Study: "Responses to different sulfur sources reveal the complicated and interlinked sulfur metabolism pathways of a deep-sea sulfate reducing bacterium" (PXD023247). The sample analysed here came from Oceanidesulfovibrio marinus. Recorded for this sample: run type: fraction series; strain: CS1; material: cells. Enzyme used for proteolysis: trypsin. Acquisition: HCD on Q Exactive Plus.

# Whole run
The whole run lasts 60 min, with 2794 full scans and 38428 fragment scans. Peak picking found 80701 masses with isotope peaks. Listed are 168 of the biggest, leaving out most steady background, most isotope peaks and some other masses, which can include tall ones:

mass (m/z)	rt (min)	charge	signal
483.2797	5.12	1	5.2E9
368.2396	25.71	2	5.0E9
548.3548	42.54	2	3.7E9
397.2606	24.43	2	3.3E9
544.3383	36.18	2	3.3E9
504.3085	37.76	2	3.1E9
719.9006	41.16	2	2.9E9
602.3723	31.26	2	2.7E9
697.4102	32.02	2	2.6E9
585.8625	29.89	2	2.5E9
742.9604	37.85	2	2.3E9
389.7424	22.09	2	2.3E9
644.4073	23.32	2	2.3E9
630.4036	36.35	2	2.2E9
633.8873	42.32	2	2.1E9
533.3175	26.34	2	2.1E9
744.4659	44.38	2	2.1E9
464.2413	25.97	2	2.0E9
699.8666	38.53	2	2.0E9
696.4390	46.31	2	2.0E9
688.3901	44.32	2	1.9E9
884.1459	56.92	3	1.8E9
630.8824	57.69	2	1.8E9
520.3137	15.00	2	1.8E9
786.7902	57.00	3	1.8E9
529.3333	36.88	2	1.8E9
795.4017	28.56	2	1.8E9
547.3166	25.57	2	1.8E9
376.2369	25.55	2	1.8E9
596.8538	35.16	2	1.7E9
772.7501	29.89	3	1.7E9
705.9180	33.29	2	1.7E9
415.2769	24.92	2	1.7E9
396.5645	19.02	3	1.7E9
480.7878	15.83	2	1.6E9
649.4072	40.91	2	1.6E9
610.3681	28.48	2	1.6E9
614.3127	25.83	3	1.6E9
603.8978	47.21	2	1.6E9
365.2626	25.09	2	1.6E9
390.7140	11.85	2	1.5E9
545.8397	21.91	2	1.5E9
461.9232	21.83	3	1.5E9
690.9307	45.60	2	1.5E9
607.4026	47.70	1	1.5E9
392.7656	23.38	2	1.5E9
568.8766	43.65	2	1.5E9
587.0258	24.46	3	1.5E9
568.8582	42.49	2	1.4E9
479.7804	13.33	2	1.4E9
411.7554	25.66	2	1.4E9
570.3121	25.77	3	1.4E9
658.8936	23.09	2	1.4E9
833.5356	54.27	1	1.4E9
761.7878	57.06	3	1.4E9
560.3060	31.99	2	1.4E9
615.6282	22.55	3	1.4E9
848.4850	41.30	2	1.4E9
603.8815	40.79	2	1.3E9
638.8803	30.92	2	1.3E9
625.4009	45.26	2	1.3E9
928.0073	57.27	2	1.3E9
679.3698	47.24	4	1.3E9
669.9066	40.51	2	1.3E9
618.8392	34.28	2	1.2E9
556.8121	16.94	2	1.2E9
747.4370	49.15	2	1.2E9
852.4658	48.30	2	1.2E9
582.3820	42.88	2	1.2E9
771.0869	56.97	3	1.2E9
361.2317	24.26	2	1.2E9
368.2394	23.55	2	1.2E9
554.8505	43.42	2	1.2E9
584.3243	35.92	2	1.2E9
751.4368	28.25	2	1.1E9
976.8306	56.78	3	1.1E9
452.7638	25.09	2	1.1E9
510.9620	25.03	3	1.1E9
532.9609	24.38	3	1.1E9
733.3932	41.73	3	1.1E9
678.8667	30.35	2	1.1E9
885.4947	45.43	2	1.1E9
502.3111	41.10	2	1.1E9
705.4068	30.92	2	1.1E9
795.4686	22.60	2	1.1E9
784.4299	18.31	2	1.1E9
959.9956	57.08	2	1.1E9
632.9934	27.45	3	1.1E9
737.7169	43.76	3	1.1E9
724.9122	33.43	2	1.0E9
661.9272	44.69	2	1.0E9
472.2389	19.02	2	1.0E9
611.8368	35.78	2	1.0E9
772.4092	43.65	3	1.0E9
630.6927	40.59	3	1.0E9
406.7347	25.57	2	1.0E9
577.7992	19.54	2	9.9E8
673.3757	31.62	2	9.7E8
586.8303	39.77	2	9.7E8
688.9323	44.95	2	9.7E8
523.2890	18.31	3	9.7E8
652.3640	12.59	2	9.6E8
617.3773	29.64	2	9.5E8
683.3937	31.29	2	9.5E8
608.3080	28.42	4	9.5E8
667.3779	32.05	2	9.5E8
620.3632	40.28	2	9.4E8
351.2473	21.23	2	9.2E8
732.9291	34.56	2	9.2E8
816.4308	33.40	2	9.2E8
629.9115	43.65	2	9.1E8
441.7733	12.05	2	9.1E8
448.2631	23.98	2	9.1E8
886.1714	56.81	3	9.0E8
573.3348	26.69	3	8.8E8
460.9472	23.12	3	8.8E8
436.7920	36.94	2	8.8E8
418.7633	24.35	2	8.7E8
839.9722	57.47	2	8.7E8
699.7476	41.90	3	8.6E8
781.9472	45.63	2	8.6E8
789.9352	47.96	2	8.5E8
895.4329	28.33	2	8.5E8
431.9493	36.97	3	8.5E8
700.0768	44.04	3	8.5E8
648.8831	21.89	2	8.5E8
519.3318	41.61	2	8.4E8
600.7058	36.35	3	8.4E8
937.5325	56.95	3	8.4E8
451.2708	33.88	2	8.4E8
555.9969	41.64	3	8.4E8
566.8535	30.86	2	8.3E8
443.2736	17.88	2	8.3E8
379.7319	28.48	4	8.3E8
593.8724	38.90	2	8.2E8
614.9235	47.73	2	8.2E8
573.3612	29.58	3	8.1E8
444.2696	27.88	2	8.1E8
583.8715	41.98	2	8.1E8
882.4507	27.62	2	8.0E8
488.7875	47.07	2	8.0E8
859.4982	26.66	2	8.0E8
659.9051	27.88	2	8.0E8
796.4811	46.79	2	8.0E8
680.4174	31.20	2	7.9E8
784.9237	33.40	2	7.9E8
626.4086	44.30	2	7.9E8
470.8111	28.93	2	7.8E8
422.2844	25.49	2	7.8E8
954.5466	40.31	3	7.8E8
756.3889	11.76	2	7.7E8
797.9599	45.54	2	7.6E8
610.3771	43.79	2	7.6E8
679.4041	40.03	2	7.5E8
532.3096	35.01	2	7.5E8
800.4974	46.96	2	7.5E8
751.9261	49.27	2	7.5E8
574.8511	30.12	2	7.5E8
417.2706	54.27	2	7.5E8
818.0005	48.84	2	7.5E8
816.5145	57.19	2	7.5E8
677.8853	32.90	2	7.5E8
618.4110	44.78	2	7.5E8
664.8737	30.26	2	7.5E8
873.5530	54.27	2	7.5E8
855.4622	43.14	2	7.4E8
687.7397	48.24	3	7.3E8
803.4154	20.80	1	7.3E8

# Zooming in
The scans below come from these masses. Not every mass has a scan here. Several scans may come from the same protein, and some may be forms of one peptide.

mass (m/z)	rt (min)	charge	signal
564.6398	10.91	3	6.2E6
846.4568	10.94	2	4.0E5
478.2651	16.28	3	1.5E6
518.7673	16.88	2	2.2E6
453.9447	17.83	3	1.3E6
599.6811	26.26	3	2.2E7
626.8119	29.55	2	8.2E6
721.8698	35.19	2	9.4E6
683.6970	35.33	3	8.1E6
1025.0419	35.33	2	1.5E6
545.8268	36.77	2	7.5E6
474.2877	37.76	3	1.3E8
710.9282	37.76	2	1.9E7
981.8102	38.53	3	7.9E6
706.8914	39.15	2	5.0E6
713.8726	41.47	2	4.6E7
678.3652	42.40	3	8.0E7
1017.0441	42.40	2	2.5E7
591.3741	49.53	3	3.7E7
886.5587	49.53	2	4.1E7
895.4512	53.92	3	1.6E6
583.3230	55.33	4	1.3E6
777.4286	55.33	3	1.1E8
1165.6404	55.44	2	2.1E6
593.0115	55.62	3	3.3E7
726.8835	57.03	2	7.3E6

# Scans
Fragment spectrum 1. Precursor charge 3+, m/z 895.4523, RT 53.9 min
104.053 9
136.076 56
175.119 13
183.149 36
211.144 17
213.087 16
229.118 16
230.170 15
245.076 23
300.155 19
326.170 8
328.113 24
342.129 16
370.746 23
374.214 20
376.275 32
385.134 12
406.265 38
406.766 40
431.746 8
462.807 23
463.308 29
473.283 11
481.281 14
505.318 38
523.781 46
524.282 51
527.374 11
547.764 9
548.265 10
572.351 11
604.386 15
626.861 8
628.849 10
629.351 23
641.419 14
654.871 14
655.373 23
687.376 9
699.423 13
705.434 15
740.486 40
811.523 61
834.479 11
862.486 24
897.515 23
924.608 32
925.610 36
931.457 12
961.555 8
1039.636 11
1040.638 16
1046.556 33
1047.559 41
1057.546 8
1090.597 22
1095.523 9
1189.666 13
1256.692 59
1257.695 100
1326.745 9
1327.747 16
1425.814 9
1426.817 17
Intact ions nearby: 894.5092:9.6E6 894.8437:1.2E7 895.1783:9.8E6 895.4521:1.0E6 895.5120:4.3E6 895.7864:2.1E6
Assignments: 175.119 -> y1 +R; 374.214 -> y3 +AQ; 473.283 -> y4 +V; 572.351 -> y5 +V; 687.376 -> y6 +D; 897.515 -> y8 +PL; 1057.546 -> y9 +C[+57.0215]; 699.423 -> b4; 862.486 -> b5 +Y; 961.555 -> b6 +V; 1090.597 -> b7 +E; 1189.666 -> b8 +V; 136.076 -> Y immonium; 230.170 -> intact tag
Interpretation: [+229.1629]-LIENYVEVYC[+57.0215]DC[+57.0215]PLDVVAQR - 0.99
Likely interfering peptide: [+229.1629]-ALLGGVAIDETGVPLPDETVEK[+229.1629], charge 3, m/z 894.51; its peaks: 376.275 -> y1; 505.318 -> y2; 527.374 -> b3; 604.386 -> y3; 641.419 -> b5; 705.434 -> y4; 740.486 -> b6; 811.523 -> b7; 834.479 -> y5; 924.608 -> b8; 1039.636 -> b9; 1046.556 -> y7; 1256.692 -> y9; 1326.745 -> b12; 1425.814 -> b13

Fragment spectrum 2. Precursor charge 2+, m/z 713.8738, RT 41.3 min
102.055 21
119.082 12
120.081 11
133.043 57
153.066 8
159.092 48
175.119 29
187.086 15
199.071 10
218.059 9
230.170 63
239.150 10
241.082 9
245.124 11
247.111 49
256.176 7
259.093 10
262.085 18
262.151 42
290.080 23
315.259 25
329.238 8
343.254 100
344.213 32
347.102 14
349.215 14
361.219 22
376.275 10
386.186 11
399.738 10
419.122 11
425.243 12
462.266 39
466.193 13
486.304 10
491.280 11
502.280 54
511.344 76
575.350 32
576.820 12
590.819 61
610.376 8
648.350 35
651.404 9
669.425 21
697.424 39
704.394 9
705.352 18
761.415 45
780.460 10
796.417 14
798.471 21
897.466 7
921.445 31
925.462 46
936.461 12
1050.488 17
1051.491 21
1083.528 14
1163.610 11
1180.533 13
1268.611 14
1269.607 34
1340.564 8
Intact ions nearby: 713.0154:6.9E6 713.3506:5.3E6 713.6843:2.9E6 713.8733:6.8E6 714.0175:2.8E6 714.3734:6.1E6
Assignments: 247.111 -> y2 +PM; 502.280 -> y4 +VR; 936.461 -> y8; 1083.528 -> y9 +F; 344.213 -> b1 +[+229.1629]-N; 491.280 -> b2 +F; 796.417 -> b5 +GTF; 925.462 -> b6 +E; 590.819 -> b8^2+ +VR; 386.186 -> y3-NH3; 1163.610 -> b8-NH3; 897.466 -> a6; 705.352 -> prec-NH3^2+; 102.055 -> E immonium; 120.081 -> F immonium; 230.170 -> intact tag
Interpretation: [+229.1629]-NFGTFEVRPM - 0.98

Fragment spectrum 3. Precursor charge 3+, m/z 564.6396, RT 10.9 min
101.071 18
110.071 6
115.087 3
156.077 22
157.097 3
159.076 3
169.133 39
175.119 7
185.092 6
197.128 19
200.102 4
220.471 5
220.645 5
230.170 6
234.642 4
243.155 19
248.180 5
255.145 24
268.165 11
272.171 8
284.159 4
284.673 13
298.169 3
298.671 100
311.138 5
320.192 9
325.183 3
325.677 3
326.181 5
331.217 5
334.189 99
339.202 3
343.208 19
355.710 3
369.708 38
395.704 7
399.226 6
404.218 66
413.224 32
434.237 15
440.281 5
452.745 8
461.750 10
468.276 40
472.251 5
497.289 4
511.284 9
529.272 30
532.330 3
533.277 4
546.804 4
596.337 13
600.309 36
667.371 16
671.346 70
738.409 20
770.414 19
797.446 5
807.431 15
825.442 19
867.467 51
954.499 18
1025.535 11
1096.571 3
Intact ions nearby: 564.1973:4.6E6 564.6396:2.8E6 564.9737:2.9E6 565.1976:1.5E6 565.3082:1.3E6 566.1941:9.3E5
Assignments: 175.119 -> y1 +R; 272.171 -> y2 +P; 343.208 -> y3 +A; 472.251 -> y4 +E; 529.272 -> y5 +G; 600.309 -> y6 +A; 671.346 -> y7 +A; 770.414 -> y8 +V; 867.467 -> y9 +P; 434.237 -> y9^2+; 954.499 -> y10 +S; 1025.535 -> y11 +A; 1096.571 -> y12 +A; 331.217 -> b1 +[+229.1629]-T; 468.276 -> b2 +H; 234.642 -> b2^2+; 596.337 -> b3 +Q; 298.671 -> b3^2+; 667.371 -> b4 +A; 334.189 -> b4^2+; 738.409 -> b5 +A; 369.708 -> b5^2+; 825.442 -> b6 +S; 413.224 -> b6^2+; 461.750 -> b7^2+ +P; 511.284 -> b8^2+ +V; 546.804 -> b9^2+ +A; 255.145 -> y2-NH3; 326.181 -> y3-NH3; 325.183 -> b4-H2O^2+; 325.677 -> b4-NH3^2+; 807.431 -> b6-H2O; 404.218 -> b6-H2O^2+; 452.745 -> b7-H2O^2+; 440.281 -> a2; 797.446 -> a6; 157.097 -> int. SP-CO; 159.076 -> int. AS; 169.133 -> int. PV-CO; 185.092 -> int. SP; 197.128 -> int. PV; 200.102 -> int. QA; 268.165 -> int. PVA; 284.159 -> int. SPV; 339.202 -> int. PVAA; 101.071 -> Q immonium; 110.071 -> H immonium; 230.170 -> intact tag
Interpretation: [+229.1629]-THQAASPVAAGEAPR - 0.99

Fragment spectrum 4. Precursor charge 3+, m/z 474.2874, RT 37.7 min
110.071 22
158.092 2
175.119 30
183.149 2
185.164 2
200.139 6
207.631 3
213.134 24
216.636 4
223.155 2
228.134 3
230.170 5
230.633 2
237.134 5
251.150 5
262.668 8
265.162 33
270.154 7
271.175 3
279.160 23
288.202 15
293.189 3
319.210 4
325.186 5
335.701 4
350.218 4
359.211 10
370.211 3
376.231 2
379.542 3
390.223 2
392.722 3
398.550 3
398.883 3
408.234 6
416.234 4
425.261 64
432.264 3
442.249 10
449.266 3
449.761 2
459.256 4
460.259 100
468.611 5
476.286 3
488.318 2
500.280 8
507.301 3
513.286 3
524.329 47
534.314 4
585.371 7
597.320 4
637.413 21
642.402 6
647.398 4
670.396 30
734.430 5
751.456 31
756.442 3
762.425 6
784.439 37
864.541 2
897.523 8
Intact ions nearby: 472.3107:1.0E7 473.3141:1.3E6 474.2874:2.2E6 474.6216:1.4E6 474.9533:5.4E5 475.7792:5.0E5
Assignments: 175.119 -> y1 +R; 288.202 -> y2 +L; 425.261 -> y3 +H; 213.134 -> y3^2+; 524.329 -> y4 +V; 262.668 -> y4^2+; 637.413 -> y5 +L; 319.210 -> y5^2+; 751.456 -> y6 +N; 376.231 -> y6^2+; 864.541 -> y7 +L; 359.211 -> b1 +[+229.1629]-E; 460.259 -> b2 +T; 670.396 -> b4 +PL; 784.439 -> b5 +N; 897.523 -> b6 +L; 158.092 -> y1-NH3; 271.175 -> y2-NH3; 408.234 -> y3-NH3; 507.301 -> y4-NH3; 734.430 -> y6-NH3; 442.249 -> b2-H2O; 432.264 -> a2; 642.402 -> a4; 756.442 -> a5; 468.611 -> prec-NH3^3+; 200.139 -> int. LN-CO; 223.155 -> int. HL-CO; 228.134 -> int. LN; 237.134 -> int. VH; 251.150 -> int. HL; 325.186 -> int. PLN; 350.218 -> int. LVH; 110.071 -> H immonium; 230.170 -> intact tag
Interpretation: [+229.1629]-ETPLNLVHLR - 0.99

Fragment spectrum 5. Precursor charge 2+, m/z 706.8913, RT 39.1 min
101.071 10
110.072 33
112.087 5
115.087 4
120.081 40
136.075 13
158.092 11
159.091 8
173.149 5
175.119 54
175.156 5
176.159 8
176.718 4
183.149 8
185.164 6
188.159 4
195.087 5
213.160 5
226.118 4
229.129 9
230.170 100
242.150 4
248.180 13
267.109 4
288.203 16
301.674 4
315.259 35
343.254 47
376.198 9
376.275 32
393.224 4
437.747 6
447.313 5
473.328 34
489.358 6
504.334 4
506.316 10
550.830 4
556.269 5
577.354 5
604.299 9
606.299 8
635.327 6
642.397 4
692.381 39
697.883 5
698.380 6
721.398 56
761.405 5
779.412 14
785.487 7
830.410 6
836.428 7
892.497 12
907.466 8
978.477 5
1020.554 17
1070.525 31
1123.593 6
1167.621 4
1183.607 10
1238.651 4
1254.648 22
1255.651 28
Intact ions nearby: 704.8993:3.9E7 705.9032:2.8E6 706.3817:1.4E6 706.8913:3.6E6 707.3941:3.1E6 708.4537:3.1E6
Assignments: 175.119 -> y1 +R; 393.224 -> y3 +FA; 721.398 -> y6 +SLQ; 836.428 -> y7 +D; 907.466 -> y8 +A; 1070.525 -> y9 +Y; 343.254 -> b1 +[+229.1629]-I; 506.316 -> b2 +Y; 577.354 -> b3 +A; 692.381 -> b4 +D; 779.412 -> b5 +S; 892.497 -> b6 +L; 1020.554 -> b7 +Q; 1167.621 -> b8 +F; 1238.651 -> b9 +A; 158.092 -> y1-NH3; 229.129 -> y2-NH3; 376.198 -> y3-NH3; 761.405 -> b5-H2O; 315.259 -> a1; 697.883 -> prec-H2O^2+; 698.380 -> prec-NH3^2+; 242.150 -> int. LQ; 101.071 -> Q immonium; 112.087 -> R-NH3 immonium; 120.081 -> F immonium; 136.075 -> Y immonium; 230.170 -> intact tag
Interpretation: [+229.1629]-IYADSLQFAR - 0.99

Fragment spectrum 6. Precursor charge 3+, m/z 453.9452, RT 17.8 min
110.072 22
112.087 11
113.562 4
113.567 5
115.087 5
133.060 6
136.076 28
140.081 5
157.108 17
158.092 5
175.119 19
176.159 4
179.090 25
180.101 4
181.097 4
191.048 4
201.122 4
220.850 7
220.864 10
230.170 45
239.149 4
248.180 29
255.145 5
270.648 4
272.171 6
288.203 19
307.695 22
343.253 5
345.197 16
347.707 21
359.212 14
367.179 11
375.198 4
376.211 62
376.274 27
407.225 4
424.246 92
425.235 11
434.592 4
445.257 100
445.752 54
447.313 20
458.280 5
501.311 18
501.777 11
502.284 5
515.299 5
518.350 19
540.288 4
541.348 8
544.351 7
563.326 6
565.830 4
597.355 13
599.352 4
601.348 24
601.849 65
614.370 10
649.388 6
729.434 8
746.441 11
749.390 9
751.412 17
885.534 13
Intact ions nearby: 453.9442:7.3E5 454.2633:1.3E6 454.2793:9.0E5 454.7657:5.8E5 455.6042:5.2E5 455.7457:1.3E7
Assignments: 376.274 -> y1 +K[+229.1629]; 447.313 -> y2 +A; 518.350 -> y3 +A; 649.388 -> y4 +M; 746.441 -> y5 +P; 501.311 -> y7^2+ +VR; 359.212 -> b1 +[+229.1629]-E; 458.280 -> b2 +V; 307.695 -> b3^2+ +R; 597.355 -> b3-NH3; 347.707 -> b4-NH3^2+; 112.087 -> R-NH3 immonium; 230.170 -> intact tag
Interpretation: [+229.1629]-EVRPMAAK[+229.1629] - 0.99

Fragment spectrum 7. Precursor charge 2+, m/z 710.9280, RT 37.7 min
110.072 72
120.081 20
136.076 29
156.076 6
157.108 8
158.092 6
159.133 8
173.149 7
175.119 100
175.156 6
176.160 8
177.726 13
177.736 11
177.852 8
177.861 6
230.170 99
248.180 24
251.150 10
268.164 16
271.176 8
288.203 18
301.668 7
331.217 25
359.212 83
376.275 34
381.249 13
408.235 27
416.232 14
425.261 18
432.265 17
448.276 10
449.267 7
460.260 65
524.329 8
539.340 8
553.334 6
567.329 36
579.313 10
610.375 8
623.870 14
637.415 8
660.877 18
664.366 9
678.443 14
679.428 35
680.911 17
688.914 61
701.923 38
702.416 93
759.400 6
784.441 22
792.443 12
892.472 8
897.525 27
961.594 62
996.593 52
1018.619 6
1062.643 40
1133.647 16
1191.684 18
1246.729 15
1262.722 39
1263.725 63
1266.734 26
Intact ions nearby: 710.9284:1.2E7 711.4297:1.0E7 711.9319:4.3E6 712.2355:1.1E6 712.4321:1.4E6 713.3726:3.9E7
Same neutral mass as scan 4, at another charge and at about the same time. The peaks in common include that scan's b2, b5, b6, y1, y2, y3, y4 and y5.
Assignments: 175.119 -> y1 +R; 288.203 -> y2 +L; 425.261 -> y3 +H; 524.329 -> y4 +V; 637.415 -> y5 +L; 961.594 -> y8 +PLN; 1062.643 -> y9 +T; 359.212 -> b1 +[+229.1629]-E; 460.260 -> b2 +T; 784.441 -> b5 +PLN; 897.525 -> b6 +L; 996.593 -> b7 +V; 1133.647 -> b8 +H; 567.329 -> b8^2+; 1246.729 -> b9 +L; 623.870 -> b9^2+; 157.108 -> y1-H2O; 158.092 -> y1-NH3; 271.176 -> y2-NH3; 408.235 -> y3-NH3; 331.217 -> a1; 432.265 -> a2; 701.923 -> prec-H2O^2+; 702.416 -> prec-NH3^2+; 251.150 -> int. HL; 110.072 -> H immonium; 230.170 -> intact tag
Interpretation: [+229.1629]-ETPLNLVHLR - 0.99

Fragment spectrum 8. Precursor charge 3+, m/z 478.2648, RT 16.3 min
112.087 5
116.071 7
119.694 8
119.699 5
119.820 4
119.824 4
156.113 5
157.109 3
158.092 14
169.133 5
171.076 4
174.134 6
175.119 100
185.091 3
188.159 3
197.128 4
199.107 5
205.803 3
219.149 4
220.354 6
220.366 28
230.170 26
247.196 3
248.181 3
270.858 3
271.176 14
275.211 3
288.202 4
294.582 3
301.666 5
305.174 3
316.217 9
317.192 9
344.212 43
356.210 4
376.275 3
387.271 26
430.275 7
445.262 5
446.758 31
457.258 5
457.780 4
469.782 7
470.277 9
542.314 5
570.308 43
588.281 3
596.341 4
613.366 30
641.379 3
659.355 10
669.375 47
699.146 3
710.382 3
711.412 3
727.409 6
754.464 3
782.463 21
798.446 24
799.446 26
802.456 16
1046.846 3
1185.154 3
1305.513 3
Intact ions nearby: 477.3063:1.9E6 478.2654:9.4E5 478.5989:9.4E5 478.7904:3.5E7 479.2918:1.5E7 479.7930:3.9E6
Assignments: nothing assigned
Interpretation: no peptide assigned

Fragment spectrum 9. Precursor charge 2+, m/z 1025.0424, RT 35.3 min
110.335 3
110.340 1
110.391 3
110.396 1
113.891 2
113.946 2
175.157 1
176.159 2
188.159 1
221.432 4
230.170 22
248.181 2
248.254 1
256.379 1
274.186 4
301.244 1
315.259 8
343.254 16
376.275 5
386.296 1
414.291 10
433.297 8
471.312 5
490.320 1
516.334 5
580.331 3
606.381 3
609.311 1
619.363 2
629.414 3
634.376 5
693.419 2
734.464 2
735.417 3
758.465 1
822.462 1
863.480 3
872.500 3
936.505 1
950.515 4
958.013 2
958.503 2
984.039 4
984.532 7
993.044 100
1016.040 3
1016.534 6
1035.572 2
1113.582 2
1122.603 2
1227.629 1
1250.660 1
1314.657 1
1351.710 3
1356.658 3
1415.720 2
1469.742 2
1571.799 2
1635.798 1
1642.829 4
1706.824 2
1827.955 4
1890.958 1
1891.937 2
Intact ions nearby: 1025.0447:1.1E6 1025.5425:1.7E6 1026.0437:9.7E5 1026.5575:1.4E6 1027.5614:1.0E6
Assignments: 376.275 -> y1 +K[+229.1629]; 433.297 -> y2 +G; 580.331 -> y3 +M[+15.9949]; 693.419 -> y4 +L; 822.462 -> y5 +E; 936.505 -> y6 +N; 1314.657 -> y9 +QSY; 1415.720 -> y10 +T; 1635.798 -> y12 +GY; 1706.824 -> y13 +A; 343.254 -> b1 +[+229.1629]-I; 414.291 -> b2 +A; 471.312 -> b3 +G; 634.376 -> b4 +Y; 735.417 -> b5 +T; 863.480 -> b6 +Q; 950.515 -> b7 +S; 1113.582 -> b8 +Y; 1227.629 -> b9 +N; 1356.658 -> b10 +E; 1469.742 -> b11 +L; 516.334 -> y3-CH4SO; 629.414 -> y4-CH4SO; 758.465 -> y5-CH4SO; 872.500 -> y6-CH4SO; 1035.572 -> y7-CH4SO; 1122.603 -> y8-CH4SO; 1250.660 -> y9-CH4SO; 1351.710 -> y10-CH4SO; 1571.799 -> y12-CH4SO; 1642.829 -> y13-CH4SO; 315.259 -> a1; 386.296 -> a2; 606.381 -> a4; 993.044 -> prec-CH4SO^2+; 1016.040 -> prec-H2O^2+; 1016.534 -> prec-NH3^2+; 230.170 -> intact tag
Interpretation: [+229.1629]-IAGYTQSYNELM[+15.9949]GK[+229.1629] - 0.99

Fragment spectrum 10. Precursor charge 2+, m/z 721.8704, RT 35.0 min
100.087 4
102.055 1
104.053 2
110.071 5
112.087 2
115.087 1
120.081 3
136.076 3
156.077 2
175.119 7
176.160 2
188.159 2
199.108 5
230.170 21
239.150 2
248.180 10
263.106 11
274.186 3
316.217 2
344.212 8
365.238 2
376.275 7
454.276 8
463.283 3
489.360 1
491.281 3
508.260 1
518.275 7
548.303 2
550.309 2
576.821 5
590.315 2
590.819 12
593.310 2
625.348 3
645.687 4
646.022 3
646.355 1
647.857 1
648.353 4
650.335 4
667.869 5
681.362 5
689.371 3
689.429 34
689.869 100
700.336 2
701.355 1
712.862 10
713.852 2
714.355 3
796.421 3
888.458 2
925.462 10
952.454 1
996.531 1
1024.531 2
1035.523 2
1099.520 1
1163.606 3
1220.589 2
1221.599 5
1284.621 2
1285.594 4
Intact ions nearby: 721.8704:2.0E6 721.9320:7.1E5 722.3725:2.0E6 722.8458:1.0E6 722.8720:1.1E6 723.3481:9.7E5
Against scan 2, this peptide measures about 15.99 Da heavier. The peaks in common include scan 2's b1, b2, b5, b6 and b8^2+. Moved by the same mass: scan 2's y2 to 263.106, y4 to 518.275, y8 to 952.454, y9 to 1099.520.
Assignments: 263.106 -> y2 +PM[+15.9949]; 518.275 -> y4 +VR; 952.454 -> y8; 1099.520 -> y9 +F; 344.212 -> b1 +[+229.1629]-N; 491.281 -> b2 +F; 548.303 -> b3 +G; 796.421 -> b5 +TF; 925.462 -> b6 +E; 1024.531 -> b7 +V; 590.819 -> b8^2+ +R; 199.108 -> y2-CH4SO; 454.276 -> y4-CH4SO; 888.458 -> y8-CH4SO; 1035.523 -> y9-CH4SO; 1163.606 -> b8-NH3; 316.217 -> a1; 463.283 -> a2; 996.531 -> a7; 689.869 -> prec-CH4SO^2+; 712.862 -> prec-H2O^2+; 102.055 -> E immonium; 104.053 -> M immonium; 112.087 -> R-NH3 immonium; 120.081 -> F immonium; 230.170 -> intact tag
Interpretation: [+229.1629]-NFGTFEVRPM[+15.9949] - 0.70; or [+229.1629]-NFGTFEVRP[+15.9949]M - 0.30

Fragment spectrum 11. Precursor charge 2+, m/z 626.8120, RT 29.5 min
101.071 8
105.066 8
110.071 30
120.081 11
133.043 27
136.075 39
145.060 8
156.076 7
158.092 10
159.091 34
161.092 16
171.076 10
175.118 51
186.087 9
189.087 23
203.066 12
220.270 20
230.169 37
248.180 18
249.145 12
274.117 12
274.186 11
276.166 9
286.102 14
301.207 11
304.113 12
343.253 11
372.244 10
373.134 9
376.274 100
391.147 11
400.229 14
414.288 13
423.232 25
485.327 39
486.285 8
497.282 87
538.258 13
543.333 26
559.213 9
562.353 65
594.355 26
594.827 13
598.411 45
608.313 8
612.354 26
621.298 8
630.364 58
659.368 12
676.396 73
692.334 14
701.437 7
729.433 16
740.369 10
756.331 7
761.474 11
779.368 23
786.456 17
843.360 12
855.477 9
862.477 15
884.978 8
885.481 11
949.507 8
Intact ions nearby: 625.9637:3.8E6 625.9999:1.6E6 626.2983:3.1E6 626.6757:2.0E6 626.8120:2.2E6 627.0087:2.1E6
Assignments: 376.274 -> y1 +K[+229.1629]; 562.353 -> y2 +W; 676.396 -> y3 +N; 862.477 -> y4 +W; 949.507 -> y5 +S; 189.087 -> b2 +TS; 304.113 -> b3 +D; 391.147 -> b4 +S; 659.368 -> y3-NH3; 423.232 -> y4-NH3^2+; 171.076 -> b2-H2O; 286.102 -> b3-H2O; 373.134 -> b4-H2O; 559.213 -> b5-H2O; 161.092 -> a2; 159.091 -> W immonium; 230.169 -> intact tag
Interpretation: TSDSWNWK[+229.1629] - 0.99

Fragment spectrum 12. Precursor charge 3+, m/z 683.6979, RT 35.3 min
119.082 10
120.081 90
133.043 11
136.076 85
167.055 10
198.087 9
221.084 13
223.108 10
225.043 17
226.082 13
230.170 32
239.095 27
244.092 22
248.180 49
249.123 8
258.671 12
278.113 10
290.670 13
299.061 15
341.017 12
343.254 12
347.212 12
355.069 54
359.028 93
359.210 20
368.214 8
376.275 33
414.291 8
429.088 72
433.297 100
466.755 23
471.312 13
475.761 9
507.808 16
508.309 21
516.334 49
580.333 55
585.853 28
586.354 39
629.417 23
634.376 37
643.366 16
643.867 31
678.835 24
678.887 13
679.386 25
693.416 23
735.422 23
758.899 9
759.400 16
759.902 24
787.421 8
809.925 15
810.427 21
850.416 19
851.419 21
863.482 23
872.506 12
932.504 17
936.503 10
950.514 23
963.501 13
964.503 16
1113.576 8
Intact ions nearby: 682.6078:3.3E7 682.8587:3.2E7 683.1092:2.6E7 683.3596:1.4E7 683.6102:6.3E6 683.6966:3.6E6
Same neutral mass as scan 9, in a different charge state and at about the same time. Recurring here: scan 9's b6, b7, b8, y1, y2, y3, y4 and y6.
Assignments: 376.275 -> y1 +K[+229.1629]; 433.297 -> y2 +G; 580.333 -> y3 +M[+15.9949]; 290.670 -> y3^2+; 693.416 -> y4 +L; 347.212 -> y4^2+; 936.503 -> y6 +NE; 343.254 -> b1 +[+229.1629]-I; 414.291 -> b2 +A; 471.312 -> b3 +G; 634.376 -> b4 +Y; 735.422 -> b5 +T; 863.482 -> b6 +Q; 950.514 -> b7 +S; 1113.576 -> b8 +Y; 516.334 -> y3-CH4SO; 258.671 -> y3-CH4SO^2+; 629.417 -> y4-CH4SO; 872.506 -> y6-CH4SO; 932.504 -> b7-H2O; 136.076 -> Y immonium; 230.170 -> intact tag
Interpretation: [+229.1629]-IAGYTQSYNELM[+15.9949]GK[+229.1629] - 0.99

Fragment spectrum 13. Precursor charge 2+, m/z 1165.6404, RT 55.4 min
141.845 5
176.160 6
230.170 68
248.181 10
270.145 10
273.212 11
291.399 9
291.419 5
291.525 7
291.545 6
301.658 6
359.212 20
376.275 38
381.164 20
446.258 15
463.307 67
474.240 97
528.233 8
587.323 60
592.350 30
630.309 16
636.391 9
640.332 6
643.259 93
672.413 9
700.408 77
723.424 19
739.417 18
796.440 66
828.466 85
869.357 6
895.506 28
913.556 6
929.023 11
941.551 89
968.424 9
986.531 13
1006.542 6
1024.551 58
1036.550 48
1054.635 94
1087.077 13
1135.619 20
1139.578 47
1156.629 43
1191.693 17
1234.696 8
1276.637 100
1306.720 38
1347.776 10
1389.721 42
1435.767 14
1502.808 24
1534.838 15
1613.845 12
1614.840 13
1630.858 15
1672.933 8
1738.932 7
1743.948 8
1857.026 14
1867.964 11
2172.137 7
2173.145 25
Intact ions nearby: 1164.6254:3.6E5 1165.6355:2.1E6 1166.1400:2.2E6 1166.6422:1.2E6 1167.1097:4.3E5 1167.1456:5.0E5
Assignments: 376.275 -> y1 +K[+229.1629]; 463.307 -> y2 +S; 592.350 -> y3 +E; 739.417 -> y4 +F; 796.440 -> y5 +G; 895.506 -> y6 +V; 1024.551 -> y7 +E; 1139.578 -> y8 +D; 1276.637 -> y9 +H; 1389.721 -> y10 +I; 1502.808 -> y11 +L; 1630.858 -> y12 +Q; 1743.948 -> y13 +I; 1857.026 -> y14 +L; 929.023 -> y14^2+; 986.531 -> y15^2+ +D; 359.212 -> b1 +[+229.1629]-E; 474.240 -> b2 +D; 587.323 -> b3 +L; 700.408 -> b4 +I; 828.466 -> b5 +Q; 941.551 -> b6 +L; 1054.635 -> b7 +I; 1191.693 -> b8 +H; 1306.720 -> b9 +D; 1435.767 -> b10 +E; 1534.838 -> b11 +V; 1738.932 -> b13 +GF; 1867.964 -> b14 +E; 1006.542 -> y7-H2O; 630.309 -> y9-NH3^2+; 1613.845 -> y12-NH3; 672.413 -> a4; 913.556 -> a6; 1156.629 -> prec-H2O^2+; 230.170 -> intact tag; 1614.840 -> y12-NH3 13C
Interpretation: [+229.1629]-EDLIQLIHDEVGFESK[+229.1629] - 0.99

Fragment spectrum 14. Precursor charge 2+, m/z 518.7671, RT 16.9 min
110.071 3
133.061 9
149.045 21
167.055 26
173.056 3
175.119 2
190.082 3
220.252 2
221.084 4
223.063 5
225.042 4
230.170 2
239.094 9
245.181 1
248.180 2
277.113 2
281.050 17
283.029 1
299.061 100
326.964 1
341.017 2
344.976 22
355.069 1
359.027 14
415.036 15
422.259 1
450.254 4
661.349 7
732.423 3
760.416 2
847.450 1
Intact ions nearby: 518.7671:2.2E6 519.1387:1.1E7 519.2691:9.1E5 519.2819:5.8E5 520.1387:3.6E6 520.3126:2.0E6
Assignments: 133.061 -> y1 +N; 190.082 -> y2 +G; 277.113 -> y3 +S; 450.254 -> b2 +[+229.1629]-GY; 661.349 -> b5 +PGG; 760.416 -> b6 +V; 847.450 -> b7 +S; 173.056 -> y2-NH3; 422.259 -> a2; 732.423 -> a6; 230.170 -> intact tag
Interpretation: [+229.1629]-GYPGGVSGN - 0.85

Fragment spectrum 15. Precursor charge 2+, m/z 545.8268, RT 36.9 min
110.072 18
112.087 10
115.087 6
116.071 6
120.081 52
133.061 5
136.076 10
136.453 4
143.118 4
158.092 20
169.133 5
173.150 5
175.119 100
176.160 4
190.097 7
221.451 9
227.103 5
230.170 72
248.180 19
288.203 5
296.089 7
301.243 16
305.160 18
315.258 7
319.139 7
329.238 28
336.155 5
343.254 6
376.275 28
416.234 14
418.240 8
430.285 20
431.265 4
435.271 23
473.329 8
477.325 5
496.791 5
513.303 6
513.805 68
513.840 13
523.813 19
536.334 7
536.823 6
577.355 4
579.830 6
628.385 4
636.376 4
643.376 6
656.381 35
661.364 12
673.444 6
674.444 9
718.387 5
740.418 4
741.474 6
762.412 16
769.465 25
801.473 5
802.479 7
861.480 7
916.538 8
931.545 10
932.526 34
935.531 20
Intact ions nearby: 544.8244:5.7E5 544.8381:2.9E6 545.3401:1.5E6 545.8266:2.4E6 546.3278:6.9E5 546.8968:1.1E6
Assignments: 175.119 -> y1 +R; 435.271 -> y3 +LF; 661.364 -> y5 +PE; 762.412 -> y6 +T; 329.238 -> b1 +[+229.1629]-V; 430.285 -> b2 +T; 656.381 -> b4 +PE; 769.465 -> b5 +L; 916.538 -> b6 +F; 158.092 -> y1-NH3; 305.160 -> y2-NH3; 418.240 -> y3-NH3; 301.243 -> a1; 628.385 -> a4; 741.474 -> a5; 536.823 -> prec-H2O^2+; 227.103 -> int. PE; 112.087 -> R-NH3 immonium; 120.081 -> F immonium; 230.170 -> intact tag
Interpretation: [+229.1629]-VTPELFR - 0.95

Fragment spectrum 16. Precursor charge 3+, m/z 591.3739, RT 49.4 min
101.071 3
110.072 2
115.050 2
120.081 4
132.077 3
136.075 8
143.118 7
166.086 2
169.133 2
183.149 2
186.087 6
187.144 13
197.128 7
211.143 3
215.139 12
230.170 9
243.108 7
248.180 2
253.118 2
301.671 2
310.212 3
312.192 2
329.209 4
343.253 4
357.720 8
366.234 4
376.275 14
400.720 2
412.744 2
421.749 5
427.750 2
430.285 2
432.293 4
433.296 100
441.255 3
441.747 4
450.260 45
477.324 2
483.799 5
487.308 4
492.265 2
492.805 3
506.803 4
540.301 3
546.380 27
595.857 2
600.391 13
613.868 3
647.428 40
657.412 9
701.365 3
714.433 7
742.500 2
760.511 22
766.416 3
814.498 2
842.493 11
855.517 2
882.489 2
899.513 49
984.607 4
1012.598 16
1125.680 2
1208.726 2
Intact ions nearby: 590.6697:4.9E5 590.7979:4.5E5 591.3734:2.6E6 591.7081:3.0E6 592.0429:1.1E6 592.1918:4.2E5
Assignments: 376.275 -> y1 +K[+229.1629]; 433.296 -> y2 +G; 546.380 -> y3 +L; 647.428 -> y4 +T; 760.511 -> y5 +I; 343.253 -> b1 +[+229.1629]-L; 430.285 -> b2 +S; 487.308 -> b3 +G; 600.391 -> b4 +L; 657.412 -> b5 +G; 714.433 -> b6 +G; 842.493 -> b7 +Q; 899.513 -> b8 +G; 1012.598 -> b9 +I; 1125.680 -> b10 +I; 742.500 -> y5-H2O; 882.489 -> b8-NH3; 1208.726 -> b11-H2O; 814.498 -> a7; 984.607 -> a9; 115.050 -> int. GG; 186.087 -> int. GQ; 187.144 -> int. IT-CO; 197.128 -> int. IT-H2O; 215.139 -> int. IT; 243.108 -> int. GGQ; 101.071 -> Q immonium; 230.170 -> intact tag
Interpretation: [+229.1629]-LSGLGGQGIITLGK[+229.1629] - 0.99

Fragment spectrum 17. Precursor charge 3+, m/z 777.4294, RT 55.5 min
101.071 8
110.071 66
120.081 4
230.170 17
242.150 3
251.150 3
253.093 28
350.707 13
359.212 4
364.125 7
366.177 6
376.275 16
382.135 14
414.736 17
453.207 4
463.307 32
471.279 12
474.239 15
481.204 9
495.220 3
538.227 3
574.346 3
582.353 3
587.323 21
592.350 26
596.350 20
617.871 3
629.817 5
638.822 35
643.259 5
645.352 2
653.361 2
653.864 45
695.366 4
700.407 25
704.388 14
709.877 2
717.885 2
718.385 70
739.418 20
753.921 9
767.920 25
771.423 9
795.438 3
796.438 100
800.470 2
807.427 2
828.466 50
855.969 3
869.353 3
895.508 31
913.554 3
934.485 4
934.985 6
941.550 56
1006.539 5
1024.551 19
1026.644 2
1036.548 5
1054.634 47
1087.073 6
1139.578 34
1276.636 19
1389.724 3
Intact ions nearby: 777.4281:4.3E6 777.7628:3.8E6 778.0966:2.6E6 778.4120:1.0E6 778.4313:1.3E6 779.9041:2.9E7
The same neutral mass as scan 13, at another charge and at about the same time. The peaks in common include scan 13's y3, y4, y5, y6, y7, y8, y9 and y10.
Assignments: 376.275 -> y1 +K[+229.1629]; 463.307 -> y2 +S; 592.350 -> y3 +E; 739.418 -> y4 +F; 796.438 -> y5 +G; 895.508 -> y6 +V; 1024.551 -> y7 +E; 1139.578 -> y8 +D; 1276.636 -> y9 +H; 638.822 -> y9^2+; 1389.724 -> y10 +I; 695.366 -> y10^2+; 359.212 -> b1 +[+229.1629]-E; 474.239 -> b2 +D; 587.323 -> b3 +L; 700.407 -> b4 +I; 828.466 -> b5 +Q; 941.550 -> b6 +L; 1054.634 -> b7 +I; 596.350 -> b8^2+ +H; 653.864 -> b9^2+ +D; 718.385 -> b10^2+ +E; 767.920 -> b11^2+ +V; 934.485 -> b14^2+ +GFE; 1006.539 -> y7-H2O; 629.817 -> y9-H2O^2+; 807.427 -> y12-NH3^2+; 645.352 -> b9-NH3^2+; 709.877 -> b10-NH3^2+; 800.470 -> a5; 913.554 -> a6; 1026.644 -> a7; 771.423 -> prec-H2O^3+; 242.150 -> int. IQ; 251.150 -> int. IH; 253.093 -> int. HD; 364.125 -> int. HDE-H2O; 366.177 -> int. IHD; 382.135 -> int. HDE; 481.204 -> int. HDEV; 495.220 -> int. IHDE; 101.071 -> Q immonium; 110.071 -> H immonium; 120.081 -> F immonium; 230.170 -> intact tag; 934.985 -> b14^2+ 13C
Interpretation: [+229.1629]-EDLIQLIHDEVGFESK[+229.1629] - 0.99

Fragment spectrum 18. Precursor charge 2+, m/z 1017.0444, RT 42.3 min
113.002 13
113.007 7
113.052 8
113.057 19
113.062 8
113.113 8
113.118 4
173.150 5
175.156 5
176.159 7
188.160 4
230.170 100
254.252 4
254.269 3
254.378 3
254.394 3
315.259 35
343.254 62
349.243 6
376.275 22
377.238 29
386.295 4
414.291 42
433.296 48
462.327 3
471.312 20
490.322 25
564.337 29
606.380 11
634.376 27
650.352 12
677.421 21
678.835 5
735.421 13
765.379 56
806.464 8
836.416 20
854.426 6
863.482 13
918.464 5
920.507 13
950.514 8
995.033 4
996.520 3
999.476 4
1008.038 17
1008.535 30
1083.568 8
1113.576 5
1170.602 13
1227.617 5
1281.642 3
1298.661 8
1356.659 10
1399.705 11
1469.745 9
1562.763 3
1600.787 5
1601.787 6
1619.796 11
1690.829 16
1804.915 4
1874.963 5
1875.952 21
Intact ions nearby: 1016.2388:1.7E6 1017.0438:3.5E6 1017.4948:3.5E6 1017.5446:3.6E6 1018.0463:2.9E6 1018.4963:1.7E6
Against scan 9, this peptide measures about 16.00 Da lighter. Recurring here: scan 9's b6, b7, b8, b9, b10, b11, y1 and y2. Moved by the same mass: scan 9's y3 to 564.337, y4 to 677.421, y5 to 806.464, y6 to 920.507, y9 to 1298.661.
Assignments: 376.275 -> y1 +K[+229.1629]; 433.296 -> y2 +G; 564.337 -> y3 +M; 677.421 -> y4 +L; 806.464 -> y5 +E; 920.507 -> y6 +N; 1083.568 -> y7 +Y; 1170.602 -> y8 +S; 1298.661 -> y9 +Q; 1399.705 -> y10 +T; 1562.763 -> y11 +Y; 1619.796 -> y12 +G; 1690.829 -> y13 +A; 343.254 -> b1 +[+229.1629]-I; 414.291 -> b2 +A; 471.312 -> b3 +G; 634.376 -> b4 +Y; 735.421 -> b5 +T; 863.482 -> b6 +Q; 950.514 -> b7 +S; 1113.576 -> b8 +Y; 1227.617 -> b9 +N; 1356.659 -> b10 +E; 1469.745 -> b11 +L; 1600.787 -> b12 +M; 1281.642 -> y9-NH3; 1601.787 -> y12-H2O; 315.259 -> a1; 386.295 -> a2; 606.380 -> a4; 1008.038 -> prec-H2O^2+; 1008.535 -> prec-NH3^2+; 230.170 -> intact tag
Interpretation: [+229.1629]-IAGYTQSYNELMGK[+229.1629] - 0.99

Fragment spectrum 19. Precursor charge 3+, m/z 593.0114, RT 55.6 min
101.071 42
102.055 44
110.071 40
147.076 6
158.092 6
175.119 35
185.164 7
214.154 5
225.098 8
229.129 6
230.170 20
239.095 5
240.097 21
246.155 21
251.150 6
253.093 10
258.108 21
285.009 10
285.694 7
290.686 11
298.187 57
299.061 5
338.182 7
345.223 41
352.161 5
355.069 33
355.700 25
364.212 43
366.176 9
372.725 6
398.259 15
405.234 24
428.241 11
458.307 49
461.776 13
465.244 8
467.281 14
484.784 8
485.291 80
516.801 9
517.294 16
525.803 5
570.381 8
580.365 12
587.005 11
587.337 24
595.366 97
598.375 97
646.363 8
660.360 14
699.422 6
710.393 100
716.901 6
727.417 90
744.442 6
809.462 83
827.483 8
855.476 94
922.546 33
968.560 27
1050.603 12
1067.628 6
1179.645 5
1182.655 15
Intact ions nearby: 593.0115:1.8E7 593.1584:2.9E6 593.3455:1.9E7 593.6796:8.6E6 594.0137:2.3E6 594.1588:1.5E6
Assignments: 175.119 -> y1 +R; 246.155 -> y2 +A; 345.223 -> y3 +V; 458.307 -> y4 +L; 595.366 -> y5 +H; 298.187 -> y5^2+; 710.393 -> y6 +D; 355.700 -> y6^2+; 809.462 -> y7 +V; 405.234 -> y7^2+; 922.546 -> y8 +L; 461.776 -> y8^2+; 1050.603 -> y9 +Q; 525.803 -> y9^2+; 1179.645 -> y10 +E; 398.259 -> b2 +[+229.1629]-PA; 485.291 -> b3 +S; 598.375 -> b4 +I; 727.417 -> b5 +E; 855.476 -> b6 +Q; 968.560 -> b7 +L; 1067.628 -> b8 +V; 1182.655 -> b9 +D; 660.360 -> b10^2+ +H; 716.901 -> b11^2+ +L; 158.092 -> y1-NH3; 229.129 -> y2-NH3; 516.801 -> y9-H2O^2+; 517.294 -> y9-NH3^2+; 467.281 -> b3-H2O; 580.365 -> b4-H2O; 570.381 -> a4; 699.422 -> a5; 827.483 -> a6; 587.005 -> prec-H2O^3+; 587.337 -> prec-NH3^3+; 225.098 -> int. DH-CO; 240.097 -> int. EQ-H2O; 251.150 -> int. HL; 253.093 -> int. DH; 258.108 -> int. EQ; 352.161 -> int. VDH; 366.176 -> int. DHL; 465.244 -> int. LVDH; 101.071 -> Q immonium; 102.055 -> E immonium; 110.071 -> H immonium; 230.170 -> intact tag
Interpretation: [+229.1629]-PASIEQLVDHLVAR - 0.99

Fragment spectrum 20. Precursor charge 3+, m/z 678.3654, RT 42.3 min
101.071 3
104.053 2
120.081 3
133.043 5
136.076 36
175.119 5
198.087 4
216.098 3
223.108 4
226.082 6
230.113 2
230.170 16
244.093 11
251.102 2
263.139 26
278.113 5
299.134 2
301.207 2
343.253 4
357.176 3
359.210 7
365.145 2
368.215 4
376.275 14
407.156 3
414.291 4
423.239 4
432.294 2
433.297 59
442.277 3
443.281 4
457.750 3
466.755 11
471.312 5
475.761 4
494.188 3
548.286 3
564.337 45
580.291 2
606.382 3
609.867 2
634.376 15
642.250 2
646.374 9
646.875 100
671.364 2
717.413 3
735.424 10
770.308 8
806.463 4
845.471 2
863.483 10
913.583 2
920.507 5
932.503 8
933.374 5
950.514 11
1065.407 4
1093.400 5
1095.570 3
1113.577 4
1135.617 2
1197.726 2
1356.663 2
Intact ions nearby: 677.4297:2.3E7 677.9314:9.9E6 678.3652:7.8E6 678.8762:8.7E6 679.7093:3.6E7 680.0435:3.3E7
Same neutral mass as scan 18, at another charge and at about the same time. Shared peaks include scan 18's b7, b8, b10, y1, y2, y3, y5 and y6.
Assignments: 376.275 -> y1 +K[+229.1629]; 433.297 -> y2 +G; 564.337 -> y3 +M; 806.463 -> y5 +EL; 920.507 -> y6 +N; 343.253 -> b1 +[+229.1629]-I; 414.291 -> b2 +A; 471.312 -> b3 +G; 634.376 -> b4 +Y; 735.424 -> b5 +T; 863.483 -> b6 +Q; 950.514 -> b7 +S; 1113.577 -> b8 +Y; 1356.663 -> b10 +NE; 717.413 -> b5-H2O; 845.471 -> b6-H2O; 932.503 -> b7-H2O; 1095.570 -> b8-H2O; 606.382 -> a4; 198.087 -> int. QS-H2O; 216.098 -> int. QS; 223.108 -> int. SY-CO; 226.082 -> int. NE-H2O; 230.113 -> int. TQ; 244.093 -> int. NE; 251.102 -> int. SY; 278.113 -> int. YN; 357.176 -> int. NEL; 365.145 -> int. SYN; 407.156 -> int. YNE; 494.188 -> int. SYNE; 101.071 -> Q immonium; 104.053 -> M immonium; 136.076 -> Y immonium; 230.170 -> intact tag
Interpretation: [+229.1629]-IAGYTQSYNELMGK[+229.1629] - 0.99

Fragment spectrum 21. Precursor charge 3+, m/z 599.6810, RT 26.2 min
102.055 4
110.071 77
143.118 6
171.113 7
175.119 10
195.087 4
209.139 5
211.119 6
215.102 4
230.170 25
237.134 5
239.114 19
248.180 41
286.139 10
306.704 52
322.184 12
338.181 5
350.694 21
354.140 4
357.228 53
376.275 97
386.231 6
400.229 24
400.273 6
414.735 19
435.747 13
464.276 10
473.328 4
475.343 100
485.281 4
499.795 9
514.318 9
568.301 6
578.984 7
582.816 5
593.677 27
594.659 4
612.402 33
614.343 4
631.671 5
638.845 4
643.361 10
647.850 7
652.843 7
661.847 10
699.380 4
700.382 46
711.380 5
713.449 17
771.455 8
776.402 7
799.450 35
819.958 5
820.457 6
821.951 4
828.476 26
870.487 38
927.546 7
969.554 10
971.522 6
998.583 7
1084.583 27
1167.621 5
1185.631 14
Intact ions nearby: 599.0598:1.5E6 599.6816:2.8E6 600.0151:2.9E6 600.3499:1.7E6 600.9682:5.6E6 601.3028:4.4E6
Assignments: 376.275 -> y1 +K[+229.1629]; 475.343 -> y2 +V; 612.402 -> y3 +H; 306.704 -> y3^2+; 713.449 -> y4 +T; 357.228 -> y4^2+; 828.476 -> y5 +D; 927.546 -> y6 +V; 464.276 -> y6^2+; 998.583 -> y7 +A; 499.795 -> y7^2+; 699.380 -> y11^2+; 400.273 -> b2 +[+229.1629]-GI; 514.318 -> b3 +N; 643.361 -> b4 +E; 700.382 -> b5 +G; 799.450 -> b6 +V; 870.487 -> b7 +A; 969.554 -> b8 +V; 1084.583 -> b9 +D; 1185.631 -> b10 +T; 661.847 -> b11^2+ +H; 711.380 -> b12^2+ +V; 1167.621 -> b10-H2O; 652.843 -> b11-H2O^2+; 771.455 -> a6; 593.677 -> prec-H2O^3+; 143.118 -> int. VA-CO; 171.113 -> int. VA; 209.139 -> int. HV-CO; 211.119 -> int. TH-CO; 215.102 -> int. VD; 237.134 -> int. HV; 239.114 -> int. TH; 286.139 -> int. EGV; 338.181 -> int. THV; 354.140 -> int. DTH; 102.055 -> E immonium; 110.071 -> H immonium; 230.170 -> intact tag
Interpretation: [+229.1629]-GINEGVAVDTHVK[+229.1629] - 0.99

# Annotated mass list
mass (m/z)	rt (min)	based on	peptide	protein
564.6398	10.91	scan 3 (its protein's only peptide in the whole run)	[+229.1629]-THQAASPVAAGEAPR	lipB (rests on one peptide)
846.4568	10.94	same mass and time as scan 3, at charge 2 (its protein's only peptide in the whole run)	[+229.1629]-THQAASPVAAGEAPR	lipB (rests on one peptide)
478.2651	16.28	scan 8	unassigned	-
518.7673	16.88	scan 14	[+229.1629]-GYPGGVSGN	HD-GYP domain-containing protein (A0ABX6NJK4)
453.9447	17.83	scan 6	[+229.1629]-EVRPMAAK[+229.1629]	HU family DNA-binding protein (A0A6P1ZGJ5)
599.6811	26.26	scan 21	[+229.1629]-GINEGVAVDTHVK[+229.1629]	nth
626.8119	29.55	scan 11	TSDSWNWK[+229.1629]	HU family DNA-binding protein (A0A6P1ZGJ5)
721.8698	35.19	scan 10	[+229.1629]-NFGTFEVRPM[+15.9949] (site uncertain)	HU family DNA-binding protein (A0A6P1ZGJ5)
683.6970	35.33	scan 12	[+229.1629]-IAGYTQSYNELM[+15.9949]GK[+229.1629]	HU family DNA-binding protein (A0A6P1ZGJ5)
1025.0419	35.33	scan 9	[+229.1629]-IAGYTQSYNELM[+15.9949]GK[+229.1629]	HU family DNA-binding protein (A0A6P1ZGJ5)
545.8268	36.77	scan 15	[+229.1629]-VTPELFR	nth
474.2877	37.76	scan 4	[+229.1629]-ETPLNLVHLR	ubiX
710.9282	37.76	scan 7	[+229.1629]-ETPLNLVHLR	ubiX
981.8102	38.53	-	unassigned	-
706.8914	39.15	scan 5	[+229.1629]-IYADSLQFAR	HD-GYP domain-containing protein (A0ABX6NJK4)
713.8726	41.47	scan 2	[+229.1629]-NFGTFEVRPM	HU family DNA-binding protein (A0A6P1ZGJ5)
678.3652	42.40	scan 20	[+229.1629]-IAGYTQSYNELMGK[+229.1629]	HU family DNA-binding protein (A0A6P1ZGJ5)
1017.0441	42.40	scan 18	[+229.1629]-IAGYTQSYNELMGK[+229.1629]	HU family DNA-binding protein (A0A6P1ZGJ5)
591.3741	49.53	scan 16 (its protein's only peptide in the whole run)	[+229.1629]-LSGLGGQGIITLGK[+229.1629]	Pyruvate ferredoxin oxidoreductase (A0ABX6NDV6) (rests on one peptide)
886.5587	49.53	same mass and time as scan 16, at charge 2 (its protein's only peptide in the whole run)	[+229.1629]-LSGLGGQGIITLGK[+229.1629]	Pyruvate ferredoxin oxidoreductase (A0ABX6NDV6) (rests on one peptide)
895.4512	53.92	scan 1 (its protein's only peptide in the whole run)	[+229.1629]-LIENYVEVYC[+57.0215]DC[+57.0215]PLDVVAQR	cysC (rests on one peptide)
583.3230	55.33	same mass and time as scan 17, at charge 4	[+229.1629]-EDLIQLIHDEVGFESK[+229.1629]	HU family DNA-binding protein (A0A6P1ZGJ5)
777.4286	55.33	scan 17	[+229.1629]-EDLIQLIHDEVGFESK[+229.1629]	HU family DNA-binding protein (A0A6P1ZGJ5)
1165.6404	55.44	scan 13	[+229.1629]-EDLIQLIHDEVGFESK[+229.1629]	HU family DNA-binding protein (A0A6P1ZGJ5)
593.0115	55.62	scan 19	[+229.1629]-PASIEQLVDHLVAR	ubiX
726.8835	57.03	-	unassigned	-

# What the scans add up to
- Scans 2, 6, 9, 10, 11, 12, 13, 17, 18 and 20: 5 peptides of HU family DNA-binding protein (DQK91_09315, A0A6P1ZGJ5). These scans cover residues 4-19, 47-59, 92-99 and 134-147 of its 184 residues.
- Scans 4, 7 and 19: 2 peptides of Flavin prenyltransferase UbiX (ubiX, A0ABX6NK58). These scans cover residues 130-139 and 162-175 of its 192 residues.
- Scans 5 and 14: 2 peptides of HD-GYP domain-containing protein (E8L03_18360, A0ABX6NJK4). These scans cover residues 101-110 and 255-263 of its 400 residues.
- Scans 15 and 21: 2 peptides of Endonuclease III (nth, A0A6P1ZGH1). These scans cover residues 59-65 and 140-152 of its 218 residues.